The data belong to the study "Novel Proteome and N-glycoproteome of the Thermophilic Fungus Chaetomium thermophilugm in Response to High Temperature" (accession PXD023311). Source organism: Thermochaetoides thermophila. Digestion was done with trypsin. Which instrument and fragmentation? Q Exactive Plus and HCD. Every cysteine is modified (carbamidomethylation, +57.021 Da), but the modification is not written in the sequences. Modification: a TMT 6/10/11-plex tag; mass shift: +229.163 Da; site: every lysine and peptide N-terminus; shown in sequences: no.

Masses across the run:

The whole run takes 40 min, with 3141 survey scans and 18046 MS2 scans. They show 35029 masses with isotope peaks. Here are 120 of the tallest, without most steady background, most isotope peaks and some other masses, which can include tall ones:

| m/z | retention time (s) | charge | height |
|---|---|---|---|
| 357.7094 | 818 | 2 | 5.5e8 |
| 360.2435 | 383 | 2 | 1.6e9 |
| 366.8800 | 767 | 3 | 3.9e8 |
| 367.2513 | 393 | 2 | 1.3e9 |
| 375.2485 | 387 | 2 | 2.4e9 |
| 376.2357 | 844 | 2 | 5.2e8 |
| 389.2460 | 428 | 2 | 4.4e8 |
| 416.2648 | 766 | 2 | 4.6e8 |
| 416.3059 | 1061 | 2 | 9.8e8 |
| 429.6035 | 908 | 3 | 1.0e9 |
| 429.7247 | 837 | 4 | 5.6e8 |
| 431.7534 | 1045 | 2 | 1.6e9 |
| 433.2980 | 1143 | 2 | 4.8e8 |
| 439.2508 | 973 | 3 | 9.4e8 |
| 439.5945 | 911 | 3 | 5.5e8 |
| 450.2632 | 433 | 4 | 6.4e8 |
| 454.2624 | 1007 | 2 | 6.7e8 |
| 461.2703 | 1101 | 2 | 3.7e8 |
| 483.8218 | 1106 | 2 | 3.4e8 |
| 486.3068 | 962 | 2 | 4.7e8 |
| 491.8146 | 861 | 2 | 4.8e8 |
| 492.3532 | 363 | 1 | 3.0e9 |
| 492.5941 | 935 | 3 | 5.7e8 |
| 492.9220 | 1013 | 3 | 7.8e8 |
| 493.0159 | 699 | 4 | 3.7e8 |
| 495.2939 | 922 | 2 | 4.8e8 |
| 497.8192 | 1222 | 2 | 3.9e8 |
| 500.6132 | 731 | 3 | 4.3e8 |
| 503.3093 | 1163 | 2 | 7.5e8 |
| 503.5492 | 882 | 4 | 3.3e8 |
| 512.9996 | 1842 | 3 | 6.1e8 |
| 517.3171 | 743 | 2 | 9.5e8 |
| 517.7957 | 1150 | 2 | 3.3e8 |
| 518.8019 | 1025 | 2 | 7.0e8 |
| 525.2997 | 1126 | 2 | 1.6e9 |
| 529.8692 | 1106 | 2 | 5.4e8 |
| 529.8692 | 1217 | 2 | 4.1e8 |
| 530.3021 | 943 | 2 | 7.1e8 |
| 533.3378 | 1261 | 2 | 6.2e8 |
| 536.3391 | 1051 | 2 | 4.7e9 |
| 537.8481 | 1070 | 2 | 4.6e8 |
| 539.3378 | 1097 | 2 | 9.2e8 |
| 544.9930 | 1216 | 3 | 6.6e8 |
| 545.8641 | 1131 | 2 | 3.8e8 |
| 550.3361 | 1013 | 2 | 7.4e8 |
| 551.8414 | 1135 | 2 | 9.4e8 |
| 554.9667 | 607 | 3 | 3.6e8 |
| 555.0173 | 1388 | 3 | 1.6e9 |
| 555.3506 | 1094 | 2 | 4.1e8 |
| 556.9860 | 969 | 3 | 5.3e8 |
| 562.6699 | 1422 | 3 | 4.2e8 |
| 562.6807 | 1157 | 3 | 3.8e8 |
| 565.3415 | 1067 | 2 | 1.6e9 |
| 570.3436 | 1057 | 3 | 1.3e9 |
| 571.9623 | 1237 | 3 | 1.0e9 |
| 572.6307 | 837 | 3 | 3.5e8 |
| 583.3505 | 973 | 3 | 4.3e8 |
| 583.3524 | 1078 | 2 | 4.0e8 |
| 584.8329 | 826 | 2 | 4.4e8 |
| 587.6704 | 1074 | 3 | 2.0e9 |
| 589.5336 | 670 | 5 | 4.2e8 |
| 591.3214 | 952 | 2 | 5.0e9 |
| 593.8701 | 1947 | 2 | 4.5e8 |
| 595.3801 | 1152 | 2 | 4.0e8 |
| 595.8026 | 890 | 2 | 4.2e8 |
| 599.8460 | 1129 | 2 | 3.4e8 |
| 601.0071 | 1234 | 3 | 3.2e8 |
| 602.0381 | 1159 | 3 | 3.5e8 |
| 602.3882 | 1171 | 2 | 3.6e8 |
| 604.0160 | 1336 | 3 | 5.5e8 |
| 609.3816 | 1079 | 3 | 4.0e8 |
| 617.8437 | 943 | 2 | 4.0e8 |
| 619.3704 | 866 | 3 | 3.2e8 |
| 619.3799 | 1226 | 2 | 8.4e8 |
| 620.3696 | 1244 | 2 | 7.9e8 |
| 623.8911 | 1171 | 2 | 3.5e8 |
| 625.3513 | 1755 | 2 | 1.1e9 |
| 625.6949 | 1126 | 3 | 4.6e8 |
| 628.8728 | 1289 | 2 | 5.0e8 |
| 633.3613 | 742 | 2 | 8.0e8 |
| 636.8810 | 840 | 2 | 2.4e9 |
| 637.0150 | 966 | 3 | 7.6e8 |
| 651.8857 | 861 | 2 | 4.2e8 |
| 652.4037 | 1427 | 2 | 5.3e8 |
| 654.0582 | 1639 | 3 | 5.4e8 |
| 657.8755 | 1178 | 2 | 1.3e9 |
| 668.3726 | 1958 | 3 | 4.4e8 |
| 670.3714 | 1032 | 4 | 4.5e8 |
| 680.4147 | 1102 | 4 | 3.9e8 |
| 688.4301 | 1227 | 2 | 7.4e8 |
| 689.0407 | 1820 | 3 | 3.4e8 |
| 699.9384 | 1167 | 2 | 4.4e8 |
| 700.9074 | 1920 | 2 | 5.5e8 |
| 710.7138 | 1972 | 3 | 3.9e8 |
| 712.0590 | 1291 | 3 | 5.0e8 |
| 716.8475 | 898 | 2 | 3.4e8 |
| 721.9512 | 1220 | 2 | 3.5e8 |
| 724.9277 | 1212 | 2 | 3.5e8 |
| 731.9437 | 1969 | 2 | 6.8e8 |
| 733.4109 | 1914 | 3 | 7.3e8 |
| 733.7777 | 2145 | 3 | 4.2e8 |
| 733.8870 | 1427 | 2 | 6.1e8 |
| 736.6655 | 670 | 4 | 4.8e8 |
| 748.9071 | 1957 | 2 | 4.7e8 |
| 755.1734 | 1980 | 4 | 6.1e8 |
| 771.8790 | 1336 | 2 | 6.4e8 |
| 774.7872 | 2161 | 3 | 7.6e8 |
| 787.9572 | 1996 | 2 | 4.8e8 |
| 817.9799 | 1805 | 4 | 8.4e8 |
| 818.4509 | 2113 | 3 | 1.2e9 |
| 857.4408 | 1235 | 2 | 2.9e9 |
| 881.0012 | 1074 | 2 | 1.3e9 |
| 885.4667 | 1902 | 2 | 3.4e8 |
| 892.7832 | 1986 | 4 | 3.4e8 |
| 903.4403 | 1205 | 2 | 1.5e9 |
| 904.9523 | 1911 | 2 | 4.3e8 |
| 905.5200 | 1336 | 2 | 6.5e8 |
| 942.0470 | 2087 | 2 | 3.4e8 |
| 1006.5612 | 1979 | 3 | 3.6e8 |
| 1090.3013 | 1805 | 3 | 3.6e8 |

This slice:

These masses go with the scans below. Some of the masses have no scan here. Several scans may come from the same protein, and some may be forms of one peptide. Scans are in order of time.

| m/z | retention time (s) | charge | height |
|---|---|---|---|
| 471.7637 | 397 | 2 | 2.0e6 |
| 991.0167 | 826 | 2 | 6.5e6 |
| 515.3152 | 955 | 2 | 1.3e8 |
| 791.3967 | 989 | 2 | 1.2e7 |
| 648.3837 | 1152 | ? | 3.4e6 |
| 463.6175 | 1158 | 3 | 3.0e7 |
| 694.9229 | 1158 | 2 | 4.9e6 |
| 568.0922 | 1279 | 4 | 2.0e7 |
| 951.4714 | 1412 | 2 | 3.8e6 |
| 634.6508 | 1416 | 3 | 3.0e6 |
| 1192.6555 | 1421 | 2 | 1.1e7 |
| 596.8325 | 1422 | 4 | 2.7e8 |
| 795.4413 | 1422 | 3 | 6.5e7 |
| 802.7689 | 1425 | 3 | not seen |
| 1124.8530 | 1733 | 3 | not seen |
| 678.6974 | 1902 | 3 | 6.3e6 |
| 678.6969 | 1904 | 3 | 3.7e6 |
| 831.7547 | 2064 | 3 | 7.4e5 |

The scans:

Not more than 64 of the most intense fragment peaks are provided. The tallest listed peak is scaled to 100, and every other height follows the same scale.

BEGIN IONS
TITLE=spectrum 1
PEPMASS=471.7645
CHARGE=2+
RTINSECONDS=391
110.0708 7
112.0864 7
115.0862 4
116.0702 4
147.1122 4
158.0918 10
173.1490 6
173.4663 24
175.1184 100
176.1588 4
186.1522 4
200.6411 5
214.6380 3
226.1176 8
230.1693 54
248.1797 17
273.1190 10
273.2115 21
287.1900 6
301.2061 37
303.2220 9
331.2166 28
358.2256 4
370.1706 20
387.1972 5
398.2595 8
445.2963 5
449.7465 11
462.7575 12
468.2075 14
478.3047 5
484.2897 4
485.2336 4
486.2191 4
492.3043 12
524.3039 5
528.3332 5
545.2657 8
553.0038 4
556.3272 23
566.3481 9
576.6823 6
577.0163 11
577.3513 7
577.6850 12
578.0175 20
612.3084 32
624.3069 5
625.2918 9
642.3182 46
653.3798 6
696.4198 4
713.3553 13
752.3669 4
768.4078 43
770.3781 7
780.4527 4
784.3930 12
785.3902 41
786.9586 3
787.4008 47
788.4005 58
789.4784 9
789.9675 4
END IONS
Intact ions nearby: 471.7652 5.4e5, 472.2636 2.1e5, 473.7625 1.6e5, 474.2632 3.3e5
Peptide: APPASDR (prob. 80%)
Identified fragments: [(175.1184, "y1 +R"), (545.2657, "y5"), (642.3182, "y6 +P"), (301.2061, "b1 +A"), (398.2595, "b2 +P"), (566.3481, "b4 +PA"), (653.3798, "b5 +S"), (768.4078, "b6 +D"), (158.0918, "y1-NH3"), (273.1190, "y2-NH3"), (624.3069, "y6-H2O"), (625.2918, "y6-NH3"), (273.2115, "a1"), (462.7575, "precursor-H2O^2"), (468.2075, "int(PPASD)"), (112.0864, "immonium R-NH3"), (230.1693, "intact tag")]

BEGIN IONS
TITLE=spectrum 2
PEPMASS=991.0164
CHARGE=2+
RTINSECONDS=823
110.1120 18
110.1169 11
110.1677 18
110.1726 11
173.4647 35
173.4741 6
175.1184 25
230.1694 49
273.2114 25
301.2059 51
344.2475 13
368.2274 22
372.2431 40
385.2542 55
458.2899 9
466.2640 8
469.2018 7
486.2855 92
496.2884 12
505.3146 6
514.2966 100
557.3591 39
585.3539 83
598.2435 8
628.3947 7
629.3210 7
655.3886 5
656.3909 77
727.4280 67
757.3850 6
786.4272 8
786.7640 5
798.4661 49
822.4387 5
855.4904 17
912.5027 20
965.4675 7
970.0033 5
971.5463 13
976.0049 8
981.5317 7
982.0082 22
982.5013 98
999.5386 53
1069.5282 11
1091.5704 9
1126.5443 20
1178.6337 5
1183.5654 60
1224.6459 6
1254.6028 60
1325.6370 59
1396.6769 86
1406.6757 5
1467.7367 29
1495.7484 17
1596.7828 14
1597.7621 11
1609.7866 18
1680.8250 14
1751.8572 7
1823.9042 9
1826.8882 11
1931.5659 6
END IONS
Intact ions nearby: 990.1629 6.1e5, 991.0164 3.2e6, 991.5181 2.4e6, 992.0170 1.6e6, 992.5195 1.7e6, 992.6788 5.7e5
Peptide: AANVAAAGGSPQQDEPLR (prob. 99%)
Identified fragments: [(175.1184, "y1 +R"), (385.2542, "y3 +PL"), (514.2966, "y4 +E"), (629.3210, "y5 +D"), (757.3850, "y6 +Q"), (1069.5282, "y9 +SPQ"), (1126.5443, "y10 +G"), (1183.5654, "y11 +G"), (1254.6028, "y12 +A"), (1325.6370, "y13 +A"), (1396.6769, "y14 +A"), (1495.7484, "y15 +V"), (1609.7866, "y16 +N"), (1680.8250, "y17 +A"), (301.2059, "b1 +A"), (372.2431, "b2 +A"), (486.2855, "b3 +N"), (585.3539, "b4 +V"), (656.3909, "b5 +A"), (727.4280, "b6 +A"), (798.4661, "b7 +A"), (855.4904, "b8 +G"), (912.5027, "b9 +G"), (999.5386, "b10 +S"), (1224.6459, "b12 +PQ"), (1467.7367, "b14 +QD"), (1596.7828, "b15 +E"), (368.2274, "y3-NH3"), (496.2884, "y4-H2O"), (965.4675, "y8-NH3"), (981.5317, "b10-H2O"), (273.2114, "a1"), (344.2475, "a2"), (458.2899, "a3"), (557.3591, "a4"), (628.3947, "a5"), (971.5463, "a10"), (982.0082, "precursor-H2O^2"), (469.2018, "int(PQQD)"), (598.2435, "int(PQQDE)"), (230.1694, "intact tag")]

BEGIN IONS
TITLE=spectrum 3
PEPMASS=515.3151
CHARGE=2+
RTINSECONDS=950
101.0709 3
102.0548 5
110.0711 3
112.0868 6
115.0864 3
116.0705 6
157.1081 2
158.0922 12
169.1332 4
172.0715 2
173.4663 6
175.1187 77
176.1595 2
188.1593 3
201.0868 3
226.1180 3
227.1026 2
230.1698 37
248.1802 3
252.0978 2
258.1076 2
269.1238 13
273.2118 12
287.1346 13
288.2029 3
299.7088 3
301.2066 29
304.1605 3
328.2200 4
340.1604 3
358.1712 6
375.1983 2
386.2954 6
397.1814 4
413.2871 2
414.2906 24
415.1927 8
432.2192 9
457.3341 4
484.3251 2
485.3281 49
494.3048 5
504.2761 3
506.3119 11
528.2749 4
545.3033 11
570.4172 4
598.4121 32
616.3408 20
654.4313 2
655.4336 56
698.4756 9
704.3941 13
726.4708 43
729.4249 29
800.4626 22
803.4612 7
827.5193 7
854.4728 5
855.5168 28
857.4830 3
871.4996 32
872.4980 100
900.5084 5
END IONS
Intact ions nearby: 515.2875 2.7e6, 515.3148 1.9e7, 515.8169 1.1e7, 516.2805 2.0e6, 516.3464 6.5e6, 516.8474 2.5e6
Peptide: ALALGAER (prob. 99%)
Identified fragments: [(175.1187, "y1 +R"), (304.1605, "y2 +E"), (375.1983, "y3 +A"), (432.2192, "y4 +G"), (545.3033, "y5 +L"), (616.3408, "y6 +A"), (729.4249, "y7 +L"), (301.2066, "b1 +A"), (414.2906, "b2 +L"), (485.3281, "b3 +A"), (598.4121, "b4 +L"), (655.4336, "b5 +G"), (726.4708, "b6 +A"), (855.5168, "b7 +E"), (157.1081, "y1-H2O"), (158.0922, "y1-NH3"), (287.1346, "y2-NH3"), (358.1712, "y3-NH3"), (415.1927, "y4-NH3"), (528.2749, "y5-NH3"), (273.2118, "a1"), (386.2954, "a2"), (457.3341, "a3"), (570.4172, "a4"), (698.4756, "a6"), (827.5193, "a7"), (506.3119, "precursor-H2O^2"), (201.0868, "int(AE)"), (258.1076, "int(GAE)"), (102.0548, "immonium E"), (112.0868, "immonium R-NH3"), (230.1698, "intact tag")]

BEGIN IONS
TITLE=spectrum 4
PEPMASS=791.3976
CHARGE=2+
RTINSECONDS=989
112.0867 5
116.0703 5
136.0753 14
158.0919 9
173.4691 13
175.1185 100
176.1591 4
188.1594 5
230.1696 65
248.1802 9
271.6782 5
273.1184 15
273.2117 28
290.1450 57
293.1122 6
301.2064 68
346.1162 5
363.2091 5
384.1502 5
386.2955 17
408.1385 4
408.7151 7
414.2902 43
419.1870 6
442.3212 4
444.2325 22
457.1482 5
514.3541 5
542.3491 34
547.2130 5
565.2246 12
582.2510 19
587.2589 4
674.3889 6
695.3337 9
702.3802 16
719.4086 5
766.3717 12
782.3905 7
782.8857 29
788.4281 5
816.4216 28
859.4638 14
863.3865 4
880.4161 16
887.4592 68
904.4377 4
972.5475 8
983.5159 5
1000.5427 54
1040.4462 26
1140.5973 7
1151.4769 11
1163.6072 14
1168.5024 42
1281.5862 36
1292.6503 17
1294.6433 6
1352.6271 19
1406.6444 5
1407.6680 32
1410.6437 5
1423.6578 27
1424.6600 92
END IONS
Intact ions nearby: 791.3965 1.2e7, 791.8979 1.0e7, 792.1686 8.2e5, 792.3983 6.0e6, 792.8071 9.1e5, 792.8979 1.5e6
Peptide: AIQCNAIYEDR (prob. 99%)
Identified fragments: [(175.1185, "y1 +R"), (290.1450, "y2 +D"), (419.1870, "y3 +E"), (582.2510, "y4 +Y"), (695.3337, "y5 +I"), (766.3717, "y6 +A"), (880.4161, "y7 +N"), (1040.4462, "y8 +C"), (1168.5024, "y9 +Q"), (1281.5862, "y10 +I"), (301.2064, "b1 +A"), (414.2902, "b2 +I"), (542.3491, "b3 +Q"), (702.3802, "b4 +C"), (816.4216, "b5 +N"), (887.4592, "b6 +A"), (1000.5427, "b7 +I"), (1163.6072, "b8 +Y"), (1292.6503, "b9 +E"), (1407.6680, "b10 +D"), (158.0919, "y1-NH3"), (273.1184, "y2-NH3"), (565.2246, "y4-NH3"), (863.3865, "y7-NH3"), (1151.4769, "y9-NH3"), (983.5159, "b7-NH3"), (273.2117, "a1"), (386.2955, "a2"), (514.3541, "a3"), (674.3889, "a4"), (788.4281, "a5"), (859.4638, "a6"), (972.5475, "a7"), (782.3905, "precursor-H2O^2"), (782.8857, "precursor-NH3^2"), (293.1122, "int(YE)"), (346.1162, "int(CNA)"), (408.1385, "int(YED)"), (112.0867, "immonium R-NH3"), (136.0753, "immonium Y"), (230.1696, "intact tag")]

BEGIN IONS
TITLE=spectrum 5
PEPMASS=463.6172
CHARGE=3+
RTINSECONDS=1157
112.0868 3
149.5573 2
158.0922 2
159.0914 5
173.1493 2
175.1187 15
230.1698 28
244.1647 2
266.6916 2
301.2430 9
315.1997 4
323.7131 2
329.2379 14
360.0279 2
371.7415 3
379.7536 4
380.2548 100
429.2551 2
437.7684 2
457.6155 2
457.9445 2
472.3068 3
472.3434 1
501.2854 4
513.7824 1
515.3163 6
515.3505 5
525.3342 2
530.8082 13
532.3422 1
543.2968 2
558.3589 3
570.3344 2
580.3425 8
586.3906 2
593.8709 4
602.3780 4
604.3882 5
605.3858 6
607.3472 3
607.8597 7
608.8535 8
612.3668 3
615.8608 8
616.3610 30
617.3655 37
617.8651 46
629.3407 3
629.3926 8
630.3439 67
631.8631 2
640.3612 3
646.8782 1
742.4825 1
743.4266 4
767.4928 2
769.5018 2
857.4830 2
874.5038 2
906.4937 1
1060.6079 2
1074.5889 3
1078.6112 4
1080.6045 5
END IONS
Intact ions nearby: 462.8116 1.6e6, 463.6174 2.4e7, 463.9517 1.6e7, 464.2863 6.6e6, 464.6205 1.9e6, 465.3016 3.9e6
Peptide: VWDLNKR (prob. 99%)
Identified fragments: [(175.1187, "y1 +R"), (266.6916, "y2^2 +K"), (323.7131, "y3^2 +N"), (380.2548, "y4^2 +L"), (437.7684, "y5^2 +D"), (1060.6079, "y6 +W"), (530.8082, "y6^2"), (329.2379, "b1 +V"), (515.3163, "b2 +W"), (630.3439, "b3 +D"), (743.4266, "b4 +L"), (158.0922, "y1-NH3"), (515.3505, "y2-NH3"), (629.3926, "y3-NH3"), (315.1997, "y3-NH3^2"), (742.4825, "y4-NH3"), (371.7415, "y4-NH3^2"), (429.2551, "y5-NH3^2"), (301.2430, "a1"), (457.6155, "precursor-H2O^3"), (457.9445, "precursor-NH3^3"), (472.3068, "int(NK)"), (112.0868, "immonium R-NH3"), (159.0914, "immonium W"), (230.1698, "intact tag")]

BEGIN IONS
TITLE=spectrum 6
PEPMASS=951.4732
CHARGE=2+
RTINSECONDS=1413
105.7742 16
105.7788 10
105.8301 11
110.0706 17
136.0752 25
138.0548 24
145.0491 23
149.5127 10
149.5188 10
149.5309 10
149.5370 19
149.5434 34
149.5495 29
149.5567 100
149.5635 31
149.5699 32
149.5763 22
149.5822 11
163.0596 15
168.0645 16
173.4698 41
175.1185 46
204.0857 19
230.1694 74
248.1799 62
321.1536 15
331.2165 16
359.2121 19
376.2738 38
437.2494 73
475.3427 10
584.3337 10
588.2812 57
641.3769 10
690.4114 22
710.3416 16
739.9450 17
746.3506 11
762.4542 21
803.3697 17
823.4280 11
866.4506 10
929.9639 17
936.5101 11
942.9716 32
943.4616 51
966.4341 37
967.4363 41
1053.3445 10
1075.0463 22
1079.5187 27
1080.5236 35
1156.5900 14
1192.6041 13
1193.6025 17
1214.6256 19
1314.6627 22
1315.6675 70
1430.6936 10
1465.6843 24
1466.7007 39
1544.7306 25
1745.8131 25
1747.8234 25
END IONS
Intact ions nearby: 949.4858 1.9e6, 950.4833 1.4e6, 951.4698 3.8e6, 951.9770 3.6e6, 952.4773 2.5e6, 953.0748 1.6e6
Peptide: ENDTGGYLISADVYR (prob. 99%)
Identified fragments: [(175.1185, "y1 +R"), (437.2494, "y3 +VY"), (710.3416, "y6 +SAD"), (823.4280, "y7 +I"), (936.5101, "y8 +L"), (1156.5900, "y10 +GY"), (1314.6627, "y12 +TG"), (359.2121, "b1 +E"), (588.2812, "b3 +ND"), (746.3506, "b5 +TG"), (803.3697, "b6 +G"), (966.4341, "b7 +Y"), (1079.5187, "b8 +L"), (1192.6041, "b9 +I"), (1465.6843, "b12 +SAD"), (321.1536, "y2-NH3"), (331.2165, "a1"), (136.0752, "immonium Y"), (230.1694, "intact tag"), (967.4363, "b7 iso1"), (1080.5236, "b8 iso1"), (1193.6025, "b9 iso1")]

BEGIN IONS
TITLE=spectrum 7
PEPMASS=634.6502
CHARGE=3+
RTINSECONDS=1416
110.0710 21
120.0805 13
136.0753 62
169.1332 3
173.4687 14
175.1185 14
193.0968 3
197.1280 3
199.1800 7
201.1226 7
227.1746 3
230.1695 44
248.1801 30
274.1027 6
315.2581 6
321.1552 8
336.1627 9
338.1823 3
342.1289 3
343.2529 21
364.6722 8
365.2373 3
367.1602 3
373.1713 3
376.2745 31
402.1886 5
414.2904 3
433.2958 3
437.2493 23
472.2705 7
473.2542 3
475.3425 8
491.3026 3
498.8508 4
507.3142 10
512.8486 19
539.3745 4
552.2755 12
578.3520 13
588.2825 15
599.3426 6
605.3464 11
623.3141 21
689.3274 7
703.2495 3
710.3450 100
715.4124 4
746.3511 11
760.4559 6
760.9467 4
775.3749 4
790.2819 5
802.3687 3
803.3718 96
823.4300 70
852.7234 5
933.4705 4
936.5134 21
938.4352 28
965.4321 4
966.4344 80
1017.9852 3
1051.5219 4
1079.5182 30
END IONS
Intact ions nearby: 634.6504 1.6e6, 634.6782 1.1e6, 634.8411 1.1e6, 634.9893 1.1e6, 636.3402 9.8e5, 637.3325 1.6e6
The same neutral mass as scan 6, in a different charge state and at about the same time. The peaks in common include that scan's b6, b7, b8, y1, y3, y6, y7 and y8.
Peptide: ENDTGGYLISADVYR (prob. 99%)
Identified fragments: [(175.1185, "y1 +R"), (338.1823, "y2 +Y"), (437.2493, "y3 +V"), (552.2755, "y4 +D"), (623.3141, "y5 +A"), (710.3450, "y6 +S"), (823.4300, "y7 +I"), (936.5134, "y8 +L"), (473.2542, "b2 +EN"), (588.2825, "b3 +D"), (689.3274, "b4 +T"), (746.3511, "b5 +G"), (803.3718, "b6 +G"), (966.4344, "b7 +Y"), (1079.5182, "b8 +L"), (321.1552, "y2-NH3"), (775.3749, "a6"), (938.4352, "a7"), (1051.5219, "a8"), (199.1800, "int(LI-CO)"), (201.1226, "int(IS)"), (227.1746, "int(LI)"), (274.1027, "int(DTG)"), (373.1713, "int(SADV)"), (136.0753, "immonium Y"), (230.1695, "intact tag")]

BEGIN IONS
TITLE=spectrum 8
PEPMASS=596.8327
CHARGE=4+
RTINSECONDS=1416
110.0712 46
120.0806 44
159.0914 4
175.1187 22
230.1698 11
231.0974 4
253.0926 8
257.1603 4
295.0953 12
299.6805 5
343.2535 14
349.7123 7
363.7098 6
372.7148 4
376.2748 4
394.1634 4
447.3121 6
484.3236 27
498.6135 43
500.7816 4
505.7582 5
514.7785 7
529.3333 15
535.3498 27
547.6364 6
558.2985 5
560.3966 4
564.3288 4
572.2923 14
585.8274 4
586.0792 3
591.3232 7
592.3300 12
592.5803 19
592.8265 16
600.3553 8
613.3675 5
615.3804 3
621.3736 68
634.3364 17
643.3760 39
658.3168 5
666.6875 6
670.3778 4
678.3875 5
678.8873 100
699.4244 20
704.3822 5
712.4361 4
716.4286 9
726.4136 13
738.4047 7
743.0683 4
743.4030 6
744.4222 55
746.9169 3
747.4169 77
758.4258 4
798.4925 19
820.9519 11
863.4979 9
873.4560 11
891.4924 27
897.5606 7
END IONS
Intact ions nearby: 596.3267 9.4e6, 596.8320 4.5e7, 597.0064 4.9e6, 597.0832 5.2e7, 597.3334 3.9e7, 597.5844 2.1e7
Peptide: LWNTFHDGDKVEPIVR (prob. 99%)
Identified fragments: [(175.1187, "y1 +R"), (484.3236, "y4 +PIV"), (613.3675, "y5 +E"), (712.4361, "y6 +V"), (535.3498, "y7^2 +K"), (621.3736, "y9^2 +GD"), (678.8873, "y10^2 +D"), (747.4169, "y11^2 +H"), (498.6135, "y11^3"), (820.9519, "y12^2 +F"), (547.6364, "y12^3"), (343.2535, "b1 +L"), (529.3333, "b2 +W"), (643.3760, "b3 +N"), (744.4222, "b4 +T"), (891.4924, "b5 +F"), (514.7785, "b6^2 +H"), (572.2923, "b7^2 +D"), (658.3168, "b9^2 +GD"), (558.2985, "b10^3 +K"), (591.3232, "b11^3 +V"), (634.3364, "b12^3 +E"), (666.6875, "b13^3 +P"), (704.3822, "b14^3 +I"), (257.1603, "y2-NH3"), (670.3778, "y10-NH3^2"), (738.4047, "y11-H2O^2"), (726.4136, "b4-H2O"), (615.3804, "a3"), (716.4286, "a4"), (863.4979, "a5"), (592.3300, "precursor-H2O^4"), (592.5803, "precursor-NH3^4"), (253.0926, "int(HD)"), (110.0712, "immonium H"), (120.0806, "immonium F"), (159.0914, "immonium W"), (230.1698, "intact tag"), (592.8265, "precursor-NH3^4 iso1")]

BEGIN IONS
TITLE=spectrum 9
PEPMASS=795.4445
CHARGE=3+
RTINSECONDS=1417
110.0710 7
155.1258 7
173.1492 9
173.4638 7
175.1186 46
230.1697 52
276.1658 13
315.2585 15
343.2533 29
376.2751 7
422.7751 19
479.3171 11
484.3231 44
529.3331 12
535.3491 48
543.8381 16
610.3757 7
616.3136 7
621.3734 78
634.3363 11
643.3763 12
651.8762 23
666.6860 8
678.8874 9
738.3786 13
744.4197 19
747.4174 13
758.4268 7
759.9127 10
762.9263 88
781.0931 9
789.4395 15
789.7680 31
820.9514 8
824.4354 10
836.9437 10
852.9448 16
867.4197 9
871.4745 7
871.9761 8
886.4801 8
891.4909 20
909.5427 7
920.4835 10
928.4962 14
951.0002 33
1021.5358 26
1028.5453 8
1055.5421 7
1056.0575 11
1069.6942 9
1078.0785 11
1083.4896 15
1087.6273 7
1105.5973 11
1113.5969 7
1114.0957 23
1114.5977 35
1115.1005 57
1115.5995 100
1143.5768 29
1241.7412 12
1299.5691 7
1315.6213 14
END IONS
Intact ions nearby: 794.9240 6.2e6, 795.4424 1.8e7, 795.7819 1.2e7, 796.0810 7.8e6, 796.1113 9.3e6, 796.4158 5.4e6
Same neutral mass as scan 8, in a different charge state and at about the same time. Recurring here: that scan's b5, y1, y4, y7^2, y9^2, y10^2, y11^2 and y12^2.
Peptide: LWNTFHDGDKVEPIVR (prob. 99%)
Identified fragments: [(175.1186, "y1 +R"), (484.3231, "y4 +PIV"), (1069.6942, "y7 +KVE"), (535.3491, "y7^2"), (1241.7412, "y9 +GD"), (621.3734, "y9^2"), (678.8874, "y10^2 +D"), (747.4174, "y11^2 +H"), (820.9514, "y12^2 +F"), (871.4745, "y13^2 +T"), (928.4962, "y14^2 +N"), (1021.5358, "y15^2 +W"), (343.2533, "b1 +L"), (529.3331, "b2 +W"), (643.3763, "b3 +N"), (744.4197, "b4 +T"), (891.4909, "b5 +F"), (1028.5453, "b6 +H"), (1143.5768, "b7 +D"), (1315.6213, "b9 +GD"), (836.9437, "b10^2 +K"), (886.4801, "b11^2 +V"), (951.0002, "b12^2 +E"), (1105.5973, "b15^2 +PIV"), (315.2585, "a1"), (789.4395, "precursor-H2O^3"), (789.7680, "precursor-NH3^3"), (110.0710, "immonium H"), (230.1697, "intact tag"), (871.9761, "y13^2 iso1")]

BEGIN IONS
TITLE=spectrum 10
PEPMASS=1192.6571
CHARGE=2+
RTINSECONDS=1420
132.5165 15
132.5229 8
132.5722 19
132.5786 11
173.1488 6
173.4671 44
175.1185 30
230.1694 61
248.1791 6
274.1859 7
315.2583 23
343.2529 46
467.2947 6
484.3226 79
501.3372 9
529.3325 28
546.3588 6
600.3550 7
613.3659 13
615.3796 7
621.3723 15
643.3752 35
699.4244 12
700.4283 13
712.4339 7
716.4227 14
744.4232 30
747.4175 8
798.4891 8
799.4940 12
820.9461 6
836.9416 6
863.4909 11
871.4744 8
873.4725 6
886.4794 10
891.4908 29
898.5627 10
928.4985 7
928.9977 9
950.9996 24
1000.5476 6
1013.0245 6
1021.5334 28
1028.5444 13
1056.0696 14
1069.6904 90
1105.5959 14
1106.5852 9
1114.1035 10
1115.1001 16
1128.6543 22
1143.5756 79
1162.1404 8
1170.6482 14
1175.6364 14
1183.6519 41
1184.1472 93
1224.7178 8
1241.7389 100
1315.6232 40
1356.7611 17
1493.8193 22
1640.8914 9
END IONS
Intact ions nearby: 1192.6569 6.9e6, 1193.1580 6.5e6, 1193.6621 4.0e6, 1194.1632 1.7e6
Same neutral mass as scan 8, in a different charge state and at about the same time. The peaks in common include that scan's b5, y1, y4, y5, y6, y9^2, y11^2 and y12^2.
Peptide: LWNTFHDGDKVEPIVR (prob. 99%)
Identified fragments: [(175.1185, "y1 +R"), (274.1859, "y2 +V"), (484.3226, "y4 +PI"), (613.3659, "y5 +E"), (712.4339, "y6 +V"), (1069.6904, "y7 +K"), (1241.7389, "y9 +GD"), (621.3723, "y9^2"), (1356.7611, "y10 +D"), (1493.8193, "y11 +H"), (747.4175, "y11^2"), (1640.8914, "y12 +F"), (820.9461, "y12^2"), (871.4744, "y13^2 +T"), (928.4985, "y14^2 +N"), (1021.5334, "y15^2 +W"), (343.2529, "b1 +L"), (529.3325, "b2 +W"), (643.3752, "b3 +N"), (744.4232, "b4 +T"), (891.4908, "b5 +F"), (1028.5444, "b6 +H"), (1143.5756, "b7 +D"), (1315.6232, "b9 +GD"), (836.9416, "b10^2 +K"), (886.4794, "b11^2 +V"), (950.9996, "b12^2 +E"), (1056.0696, "b14^2 +PI"), (1105.5959, "b15^2 +V"), (467.2947, "y4-NH3"), (1224.7178, "y9-NH3"), (1013.0245, "y15-NH3^2"), (873.4725, "b5-H2O"), (315.2583, "a1"), (501.3372, "a2"), (615.3796, "a3"), (716.4227, "a4"), (863.4909, "a5"), (1000.5476, "a6"), (1183.6519, "precursor-H2O^2"), (1184.1472, "precursor-NH3^2"), (230.1694, "intact tag"), (928.9977, "y14^2 iso1")]

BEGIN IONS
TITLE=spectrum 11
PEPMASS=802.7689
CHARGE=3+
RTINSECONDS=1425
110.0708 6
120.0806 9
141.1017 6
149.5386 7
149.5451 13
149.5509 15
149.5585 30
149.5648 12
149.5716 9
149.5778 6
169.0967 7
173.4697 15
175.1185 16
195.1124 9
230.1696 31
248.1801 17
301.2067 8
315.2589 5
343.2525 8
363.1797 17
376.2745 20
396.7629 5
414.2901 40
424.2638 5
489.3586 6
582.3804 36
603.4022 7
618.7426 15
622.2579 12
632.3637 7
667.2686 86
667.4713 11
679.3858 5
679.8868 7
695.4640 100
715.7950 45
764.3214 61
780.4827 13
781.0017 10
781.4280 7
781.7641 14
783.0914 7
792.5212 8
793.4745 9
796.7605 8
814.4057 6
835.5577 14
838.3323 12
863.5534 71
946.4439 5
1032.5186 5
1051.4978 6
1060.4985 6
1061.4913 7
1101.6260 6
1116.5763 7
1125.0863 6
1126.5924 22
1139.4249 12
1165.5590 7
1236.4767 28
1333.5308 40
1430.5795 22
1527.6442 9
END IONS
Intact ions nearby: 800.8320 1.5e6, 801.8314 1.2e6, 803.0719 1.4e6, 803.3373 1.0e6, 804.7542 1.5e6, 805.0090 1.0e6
Peptide: unknown

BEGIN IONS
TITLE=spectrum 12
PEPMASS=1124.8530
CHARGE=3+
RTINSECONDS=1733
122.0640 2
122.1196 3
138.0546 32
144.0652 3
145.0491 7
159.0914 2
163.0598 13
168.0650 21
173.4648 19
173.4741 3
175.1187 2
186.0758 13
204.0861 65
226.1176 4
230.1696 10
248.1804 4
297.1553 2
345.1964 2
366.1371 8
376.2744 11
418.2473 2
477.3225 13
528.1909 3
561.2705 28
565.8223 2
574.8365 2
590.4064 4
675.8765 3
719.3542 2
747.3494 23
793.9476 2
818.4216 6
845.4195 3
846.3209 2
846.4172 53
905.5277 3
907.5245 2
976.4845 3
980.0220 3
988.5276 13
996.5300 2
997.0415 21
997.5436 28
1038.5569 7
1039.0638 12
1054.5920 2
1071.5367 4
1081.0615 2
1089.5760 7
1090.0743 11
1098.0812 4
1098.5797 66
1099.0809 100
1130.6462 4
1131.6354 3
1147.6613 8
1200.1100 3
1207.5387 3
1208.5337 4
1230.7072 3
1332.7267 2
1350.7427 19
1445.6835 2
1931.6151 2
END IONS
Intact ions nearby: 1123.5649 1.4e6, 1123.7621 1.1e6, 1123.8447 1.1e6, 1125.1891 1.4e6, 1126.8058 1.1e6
Peptide: DTDWVPQAFN(+1378.48)LTK with an M+1 precursor (prob. 90%)
Identified fragments: [(376.2744, "y1 +K"), (477.3225, "y2 +T"), (590.4064, "y3 +L"), (1147.6613, "y8"), (345.1964, "b1 +D"), (561.2705, "b3 +TD"), (747.3494, "b4 +W"), (846.4172, "b5 +V"), (1071.5367, "b7 +PQ"), (905.5277, "y6-NH3"), (1130.6462, "y8-NH3"), (565.8223, "y8-NH3^2"), (418.2473, "a2"), (719.3542, "a4"), (818.4216, "a5"), (138.0546, "ox HexNAc fragment"), (144.0652, "ox HexNAc fragment"), (168.0650, "ox HexNAc-2H2O"), (186.0758, "ox HexNAc-H2O"), (204.0861, "ox HexNAc"), (366.1371, "ox HexHexNAc"), (528.1909, "ox Hex2HexNAc"), (997.0415, "Y0^2"), (1098.5797, "Y1^2"), (1200.1100, "Y2^2"), (226.1176, "int(PQ)"), (297.1553, "int(PQA)"), (159.0914, "immonium W"), (230.1696, "intact tag"), (997.5436, "Y0^2 iso1"), (1099.0809, "Y1^2 iso1")]

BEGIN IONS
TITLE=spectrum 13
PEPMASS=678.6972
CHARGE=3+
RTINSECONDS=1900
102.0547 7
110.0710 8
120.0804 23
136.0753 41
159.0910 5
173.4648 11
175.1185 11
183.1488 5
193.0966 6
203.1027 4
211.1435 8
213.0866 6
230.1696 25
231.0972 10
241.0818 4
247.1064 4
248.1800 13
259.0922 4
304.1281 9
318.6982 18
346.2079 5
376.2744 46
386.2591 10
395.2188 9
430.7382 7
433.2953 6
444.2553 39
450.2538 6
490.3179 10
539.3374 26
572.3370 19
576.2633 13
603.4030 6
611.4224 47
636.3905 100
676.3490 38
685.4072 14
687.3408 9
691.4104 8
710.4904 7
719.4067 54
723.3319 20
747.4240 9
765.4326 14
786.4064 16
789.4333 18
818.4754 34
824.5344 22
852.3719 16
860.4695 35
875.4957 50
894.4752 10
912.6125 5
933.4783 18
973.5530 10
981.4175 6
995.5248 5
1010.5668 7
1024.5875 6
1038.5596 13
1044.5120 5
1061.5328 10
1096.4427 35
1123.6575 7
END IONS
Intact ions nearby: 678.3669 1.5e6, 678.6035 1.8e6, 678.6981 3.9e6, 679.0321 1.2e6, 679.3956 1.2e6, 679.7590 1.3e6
Peptide: GYPEIALQFVQDPATR (prob. 99%)
Identified fragments: [(175.1185, "y1 +R"), (444.2553, "y4 +PAT"), (687.3408, "y6 +QD"), (786.4064, "y7 +V"), (933.4783, "y8 +F"), (1061.5328, "y9 +Q"), (450.2538, "b2 +GY"), (676.3490, "b4 +PE"), (789.4333, "b5 +I"), (860.4695, "b6 +A"), (973.5530, "b7 +L"), (1044.5120, "y9-NH3"), (102.0547, "immonium E"), (120.0804, "immonium F"), (136.0753, "immonium Y"), (230.1696, "intact tag")]
Probably mixed in: GVWFVGYTEEPYK/3 at m/z 678.36, with y1 376.2744, b2 386.2591, y2 539.3374, b3 572.3370, y3 636.3905, b4 719.4067, y4 765.4326, b5 818.4754, b6 875.4957, y5 894.4752, y6 995.5248, b7 1038.5596

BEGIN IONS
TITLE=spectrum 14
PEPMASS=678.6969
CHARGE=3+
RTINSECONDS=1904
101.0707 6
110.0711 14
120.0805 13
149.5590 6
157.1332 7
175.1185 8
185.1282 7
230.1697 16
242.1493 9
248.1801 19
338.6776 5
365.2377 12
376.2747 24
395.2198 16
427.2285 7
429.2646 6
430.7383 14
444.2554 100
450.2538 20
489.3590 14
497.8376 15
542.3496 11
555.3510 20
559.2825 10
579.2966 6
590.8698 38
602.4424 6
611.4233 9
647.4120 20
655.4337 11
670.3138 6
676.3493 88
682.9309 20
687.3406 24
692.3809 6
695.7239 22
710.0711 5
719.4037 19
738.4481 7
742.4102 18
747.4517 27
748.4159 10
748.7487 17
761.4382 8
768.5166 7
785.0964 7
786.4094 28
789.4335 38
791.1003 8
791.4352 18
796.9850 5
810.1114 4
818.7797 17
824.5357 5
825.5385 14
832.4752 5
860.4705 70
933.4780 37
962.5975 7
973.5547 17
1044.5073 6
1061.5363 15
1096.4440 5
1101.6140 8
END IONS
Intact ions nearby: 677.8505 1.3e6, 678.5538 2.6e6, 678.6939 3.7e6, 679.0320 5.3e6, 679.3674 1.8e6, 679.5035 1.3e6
The same precursor as scan 13 and at about the same time. Recurring here: scan 13's b6, b7, y1, y4, y6, y7, y8 and y9.
Peptide: GYPEIALQFVQDPATR (prob. 99%)
Identified fragments: [(175.1185, "y1 +R"), (444.2554, "y4 +PAT"), (559.2825, "y5 +D"), (687.3406, "y6 +Q"), (786.4094, "y7 +V"), (933.4780, "y8 +F"), (1061.5363, "y9 +Q"), (450.2538, "b2 +GY"), (676.3493, "b4 +PE"), (789.4335, "b5 +I"), (860.4705, "b6 +A"), (973.5547, "b7 +L"), (1101.6140, "b8 +Q"), (427.2285, "y4-NH3"), (670.3138, "y6-NH3"), (1044.5073, "y9-NH3"), (579.2966, "y10-NH3^2"), (761.4382, "a5"), (832.4752, "a6"), (157.1332, "int(IA-CO)"), (185.1282, "int(IA)"), (242.1493, "int(LQ)"), (101.0707, "immonium Q"), (120.0805, "immonium F"), (230.1697, "intact tag")]

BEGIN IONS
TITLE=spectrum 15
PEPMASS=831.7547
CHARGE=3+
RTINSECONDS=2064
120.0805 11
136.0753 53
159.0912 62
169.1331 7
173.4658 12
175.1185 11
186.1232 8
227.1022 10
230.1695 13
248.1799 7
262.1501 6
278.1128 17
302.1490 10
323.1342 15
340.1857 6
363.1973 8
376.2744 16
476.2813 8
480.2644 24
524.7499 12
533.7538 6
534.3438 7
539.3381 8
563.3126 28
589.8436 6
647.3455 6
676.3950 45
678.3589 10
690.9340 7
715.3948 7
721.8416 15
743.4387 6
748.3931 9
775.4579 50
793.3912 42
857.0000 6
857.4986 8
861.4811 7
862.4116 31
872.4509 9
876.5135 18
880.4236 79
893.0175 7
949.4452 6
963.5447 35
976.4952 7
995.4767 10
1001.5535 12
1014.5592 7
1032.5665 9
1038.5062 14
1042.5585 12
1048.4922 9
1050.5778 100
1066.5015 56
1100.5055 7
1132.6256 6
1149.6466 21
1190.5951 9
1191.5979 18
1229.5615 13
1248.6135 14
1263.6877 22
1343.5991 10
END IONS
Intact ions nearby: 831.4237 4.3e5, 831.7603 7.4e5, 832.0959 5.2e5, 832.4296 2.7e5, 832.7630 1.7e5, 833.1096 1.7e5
Peptide: SYPTDSWYNVSSTVLSLTSR with an M+1 precursor (prob. 99%)
Identified fragments: [(175.1185, "y1 +R"), (262.1501, "y2 +S"), (363.1973, "y3 +T"), (476.2813, "y4 +L"), (563.3126, "y5 +S"), (676.3950, "y6 +L"), (775.4579, "y7 +V"), (876.5135, "y8 +T"), (963.5447, "y9 +S"), (1050.5778, "y10 +S"), (1149.6466, "y11 +V"), (1263.6877, "y12 +N"), (480.2644, "b2 +SY"), (678.3589, "b4 +PT"), (793.3912, "b5 +D"), (880.4236, "b6 +S"), (1066.5015, "b7 +W"), (1229.5615, "b8 +Y"), (1343.5991, "b9 +N"), (1032.5665, "y10-H2O"), (1132.6256, "y11-NH3"), (862.4116, "b6-H2O"), (1048.4922, "b7-H2O"), (1038.5062, "a7"), (278.1128, "int(YN)"), (136.0753, "immonium Y"), (159.0912, "immonium W"), (230.1695, "intact tag")]

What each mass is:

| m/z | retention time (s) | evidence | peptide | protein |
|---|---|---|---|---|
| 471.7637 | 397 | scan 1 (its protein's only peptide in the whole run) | APPASDR (uncertain) | Pre-mRNA-splicing factor 18 (G0S5D0), if the peptide is right (rests on one peptide) |
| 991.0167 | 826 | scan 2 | AANVAAAGGSPQQDEPLR | Argininosuccinate synthase (G0S254) |
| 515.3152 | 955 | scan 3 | ALALGAER | Argininosuccinate synthase (G0S254) |
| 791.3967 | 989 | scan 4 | AIQCNAIYEDR | Argininosuccinate synthase (G0S254) |
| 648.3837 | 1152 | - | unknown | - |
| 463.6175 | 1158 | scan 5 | VWDLNKR | Coatomer subunit alpha (G0SB59) |
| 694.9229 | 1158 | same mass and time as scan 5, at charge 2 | VWDLNKR | Coatomer subunit alpha (G0SB59) |
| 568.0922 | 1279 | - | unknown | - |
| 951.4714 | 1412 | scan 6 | ENDTGGYLISADVYR | Argininosuccinate synthase (G0S254) |
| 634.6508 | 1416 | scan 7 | ENDTGGYLISADVYR | Argininosuccinate synthase (G0S254) |
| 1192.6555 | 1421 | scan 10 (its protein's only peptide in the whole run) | LWNTFHDGDKVEPIVR | NAD(P)H-dependent D-xylose reductase-like protein (G0SCE7) (rests on one peptide) |
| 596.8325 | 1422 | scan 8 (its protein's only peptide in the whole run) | LWNTFHDGDKVEPIVR | NAD(P)H-dependent D-xylose reductase-like protein (G0SCE7) (rests on one peptide) |
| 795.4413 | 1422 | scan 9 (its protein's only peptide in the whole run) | LWNTFHDGDKVEPIVR | NAD(P)H-dependent D-xylose reductase-like protein (G0SCE7) (rests on one peptide) |
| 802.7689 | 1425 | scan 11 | unknown | - |
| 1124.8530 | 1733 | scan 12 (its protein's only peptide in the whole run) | DTDWVPQAFN(+1378.48)LTK with an M+1 precursor | GH16 domain-containing protein (G0S4P0) (rests on one peptide) |
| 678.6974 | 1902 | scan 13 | GYPEIALQFVQDPATR | Coatomer subunit alpha (G0SB59) |
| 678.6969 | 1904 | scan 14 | GYPEIALQFVQDPATR | Coatomer subunit alpha (G0SB59) |
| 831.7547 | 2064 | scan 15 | SYPTDSWYNVSSTVLSLTSR with an M+1 precursor | Argininosuccinate synthase (G0S254) |

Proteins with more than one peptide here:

- Scans 2, 3, 4, 6, 7 and 15: 5 peptides of Argininosuccinate synthase (CTHT_0016030, G0S254, Chaetomium thermophilum). These scans cover residues 76-83, 101-111, 560-579, 661-675 and 772-789 of its 981 residues.
- Scans 5, 13 and 14: 2 peptides of Coatomer subunit alpha (CTHT_0049000, G0SB59, Chaetomium thermophilum). These scans cover residues 280-286 and 640-655 of its 1212 residues.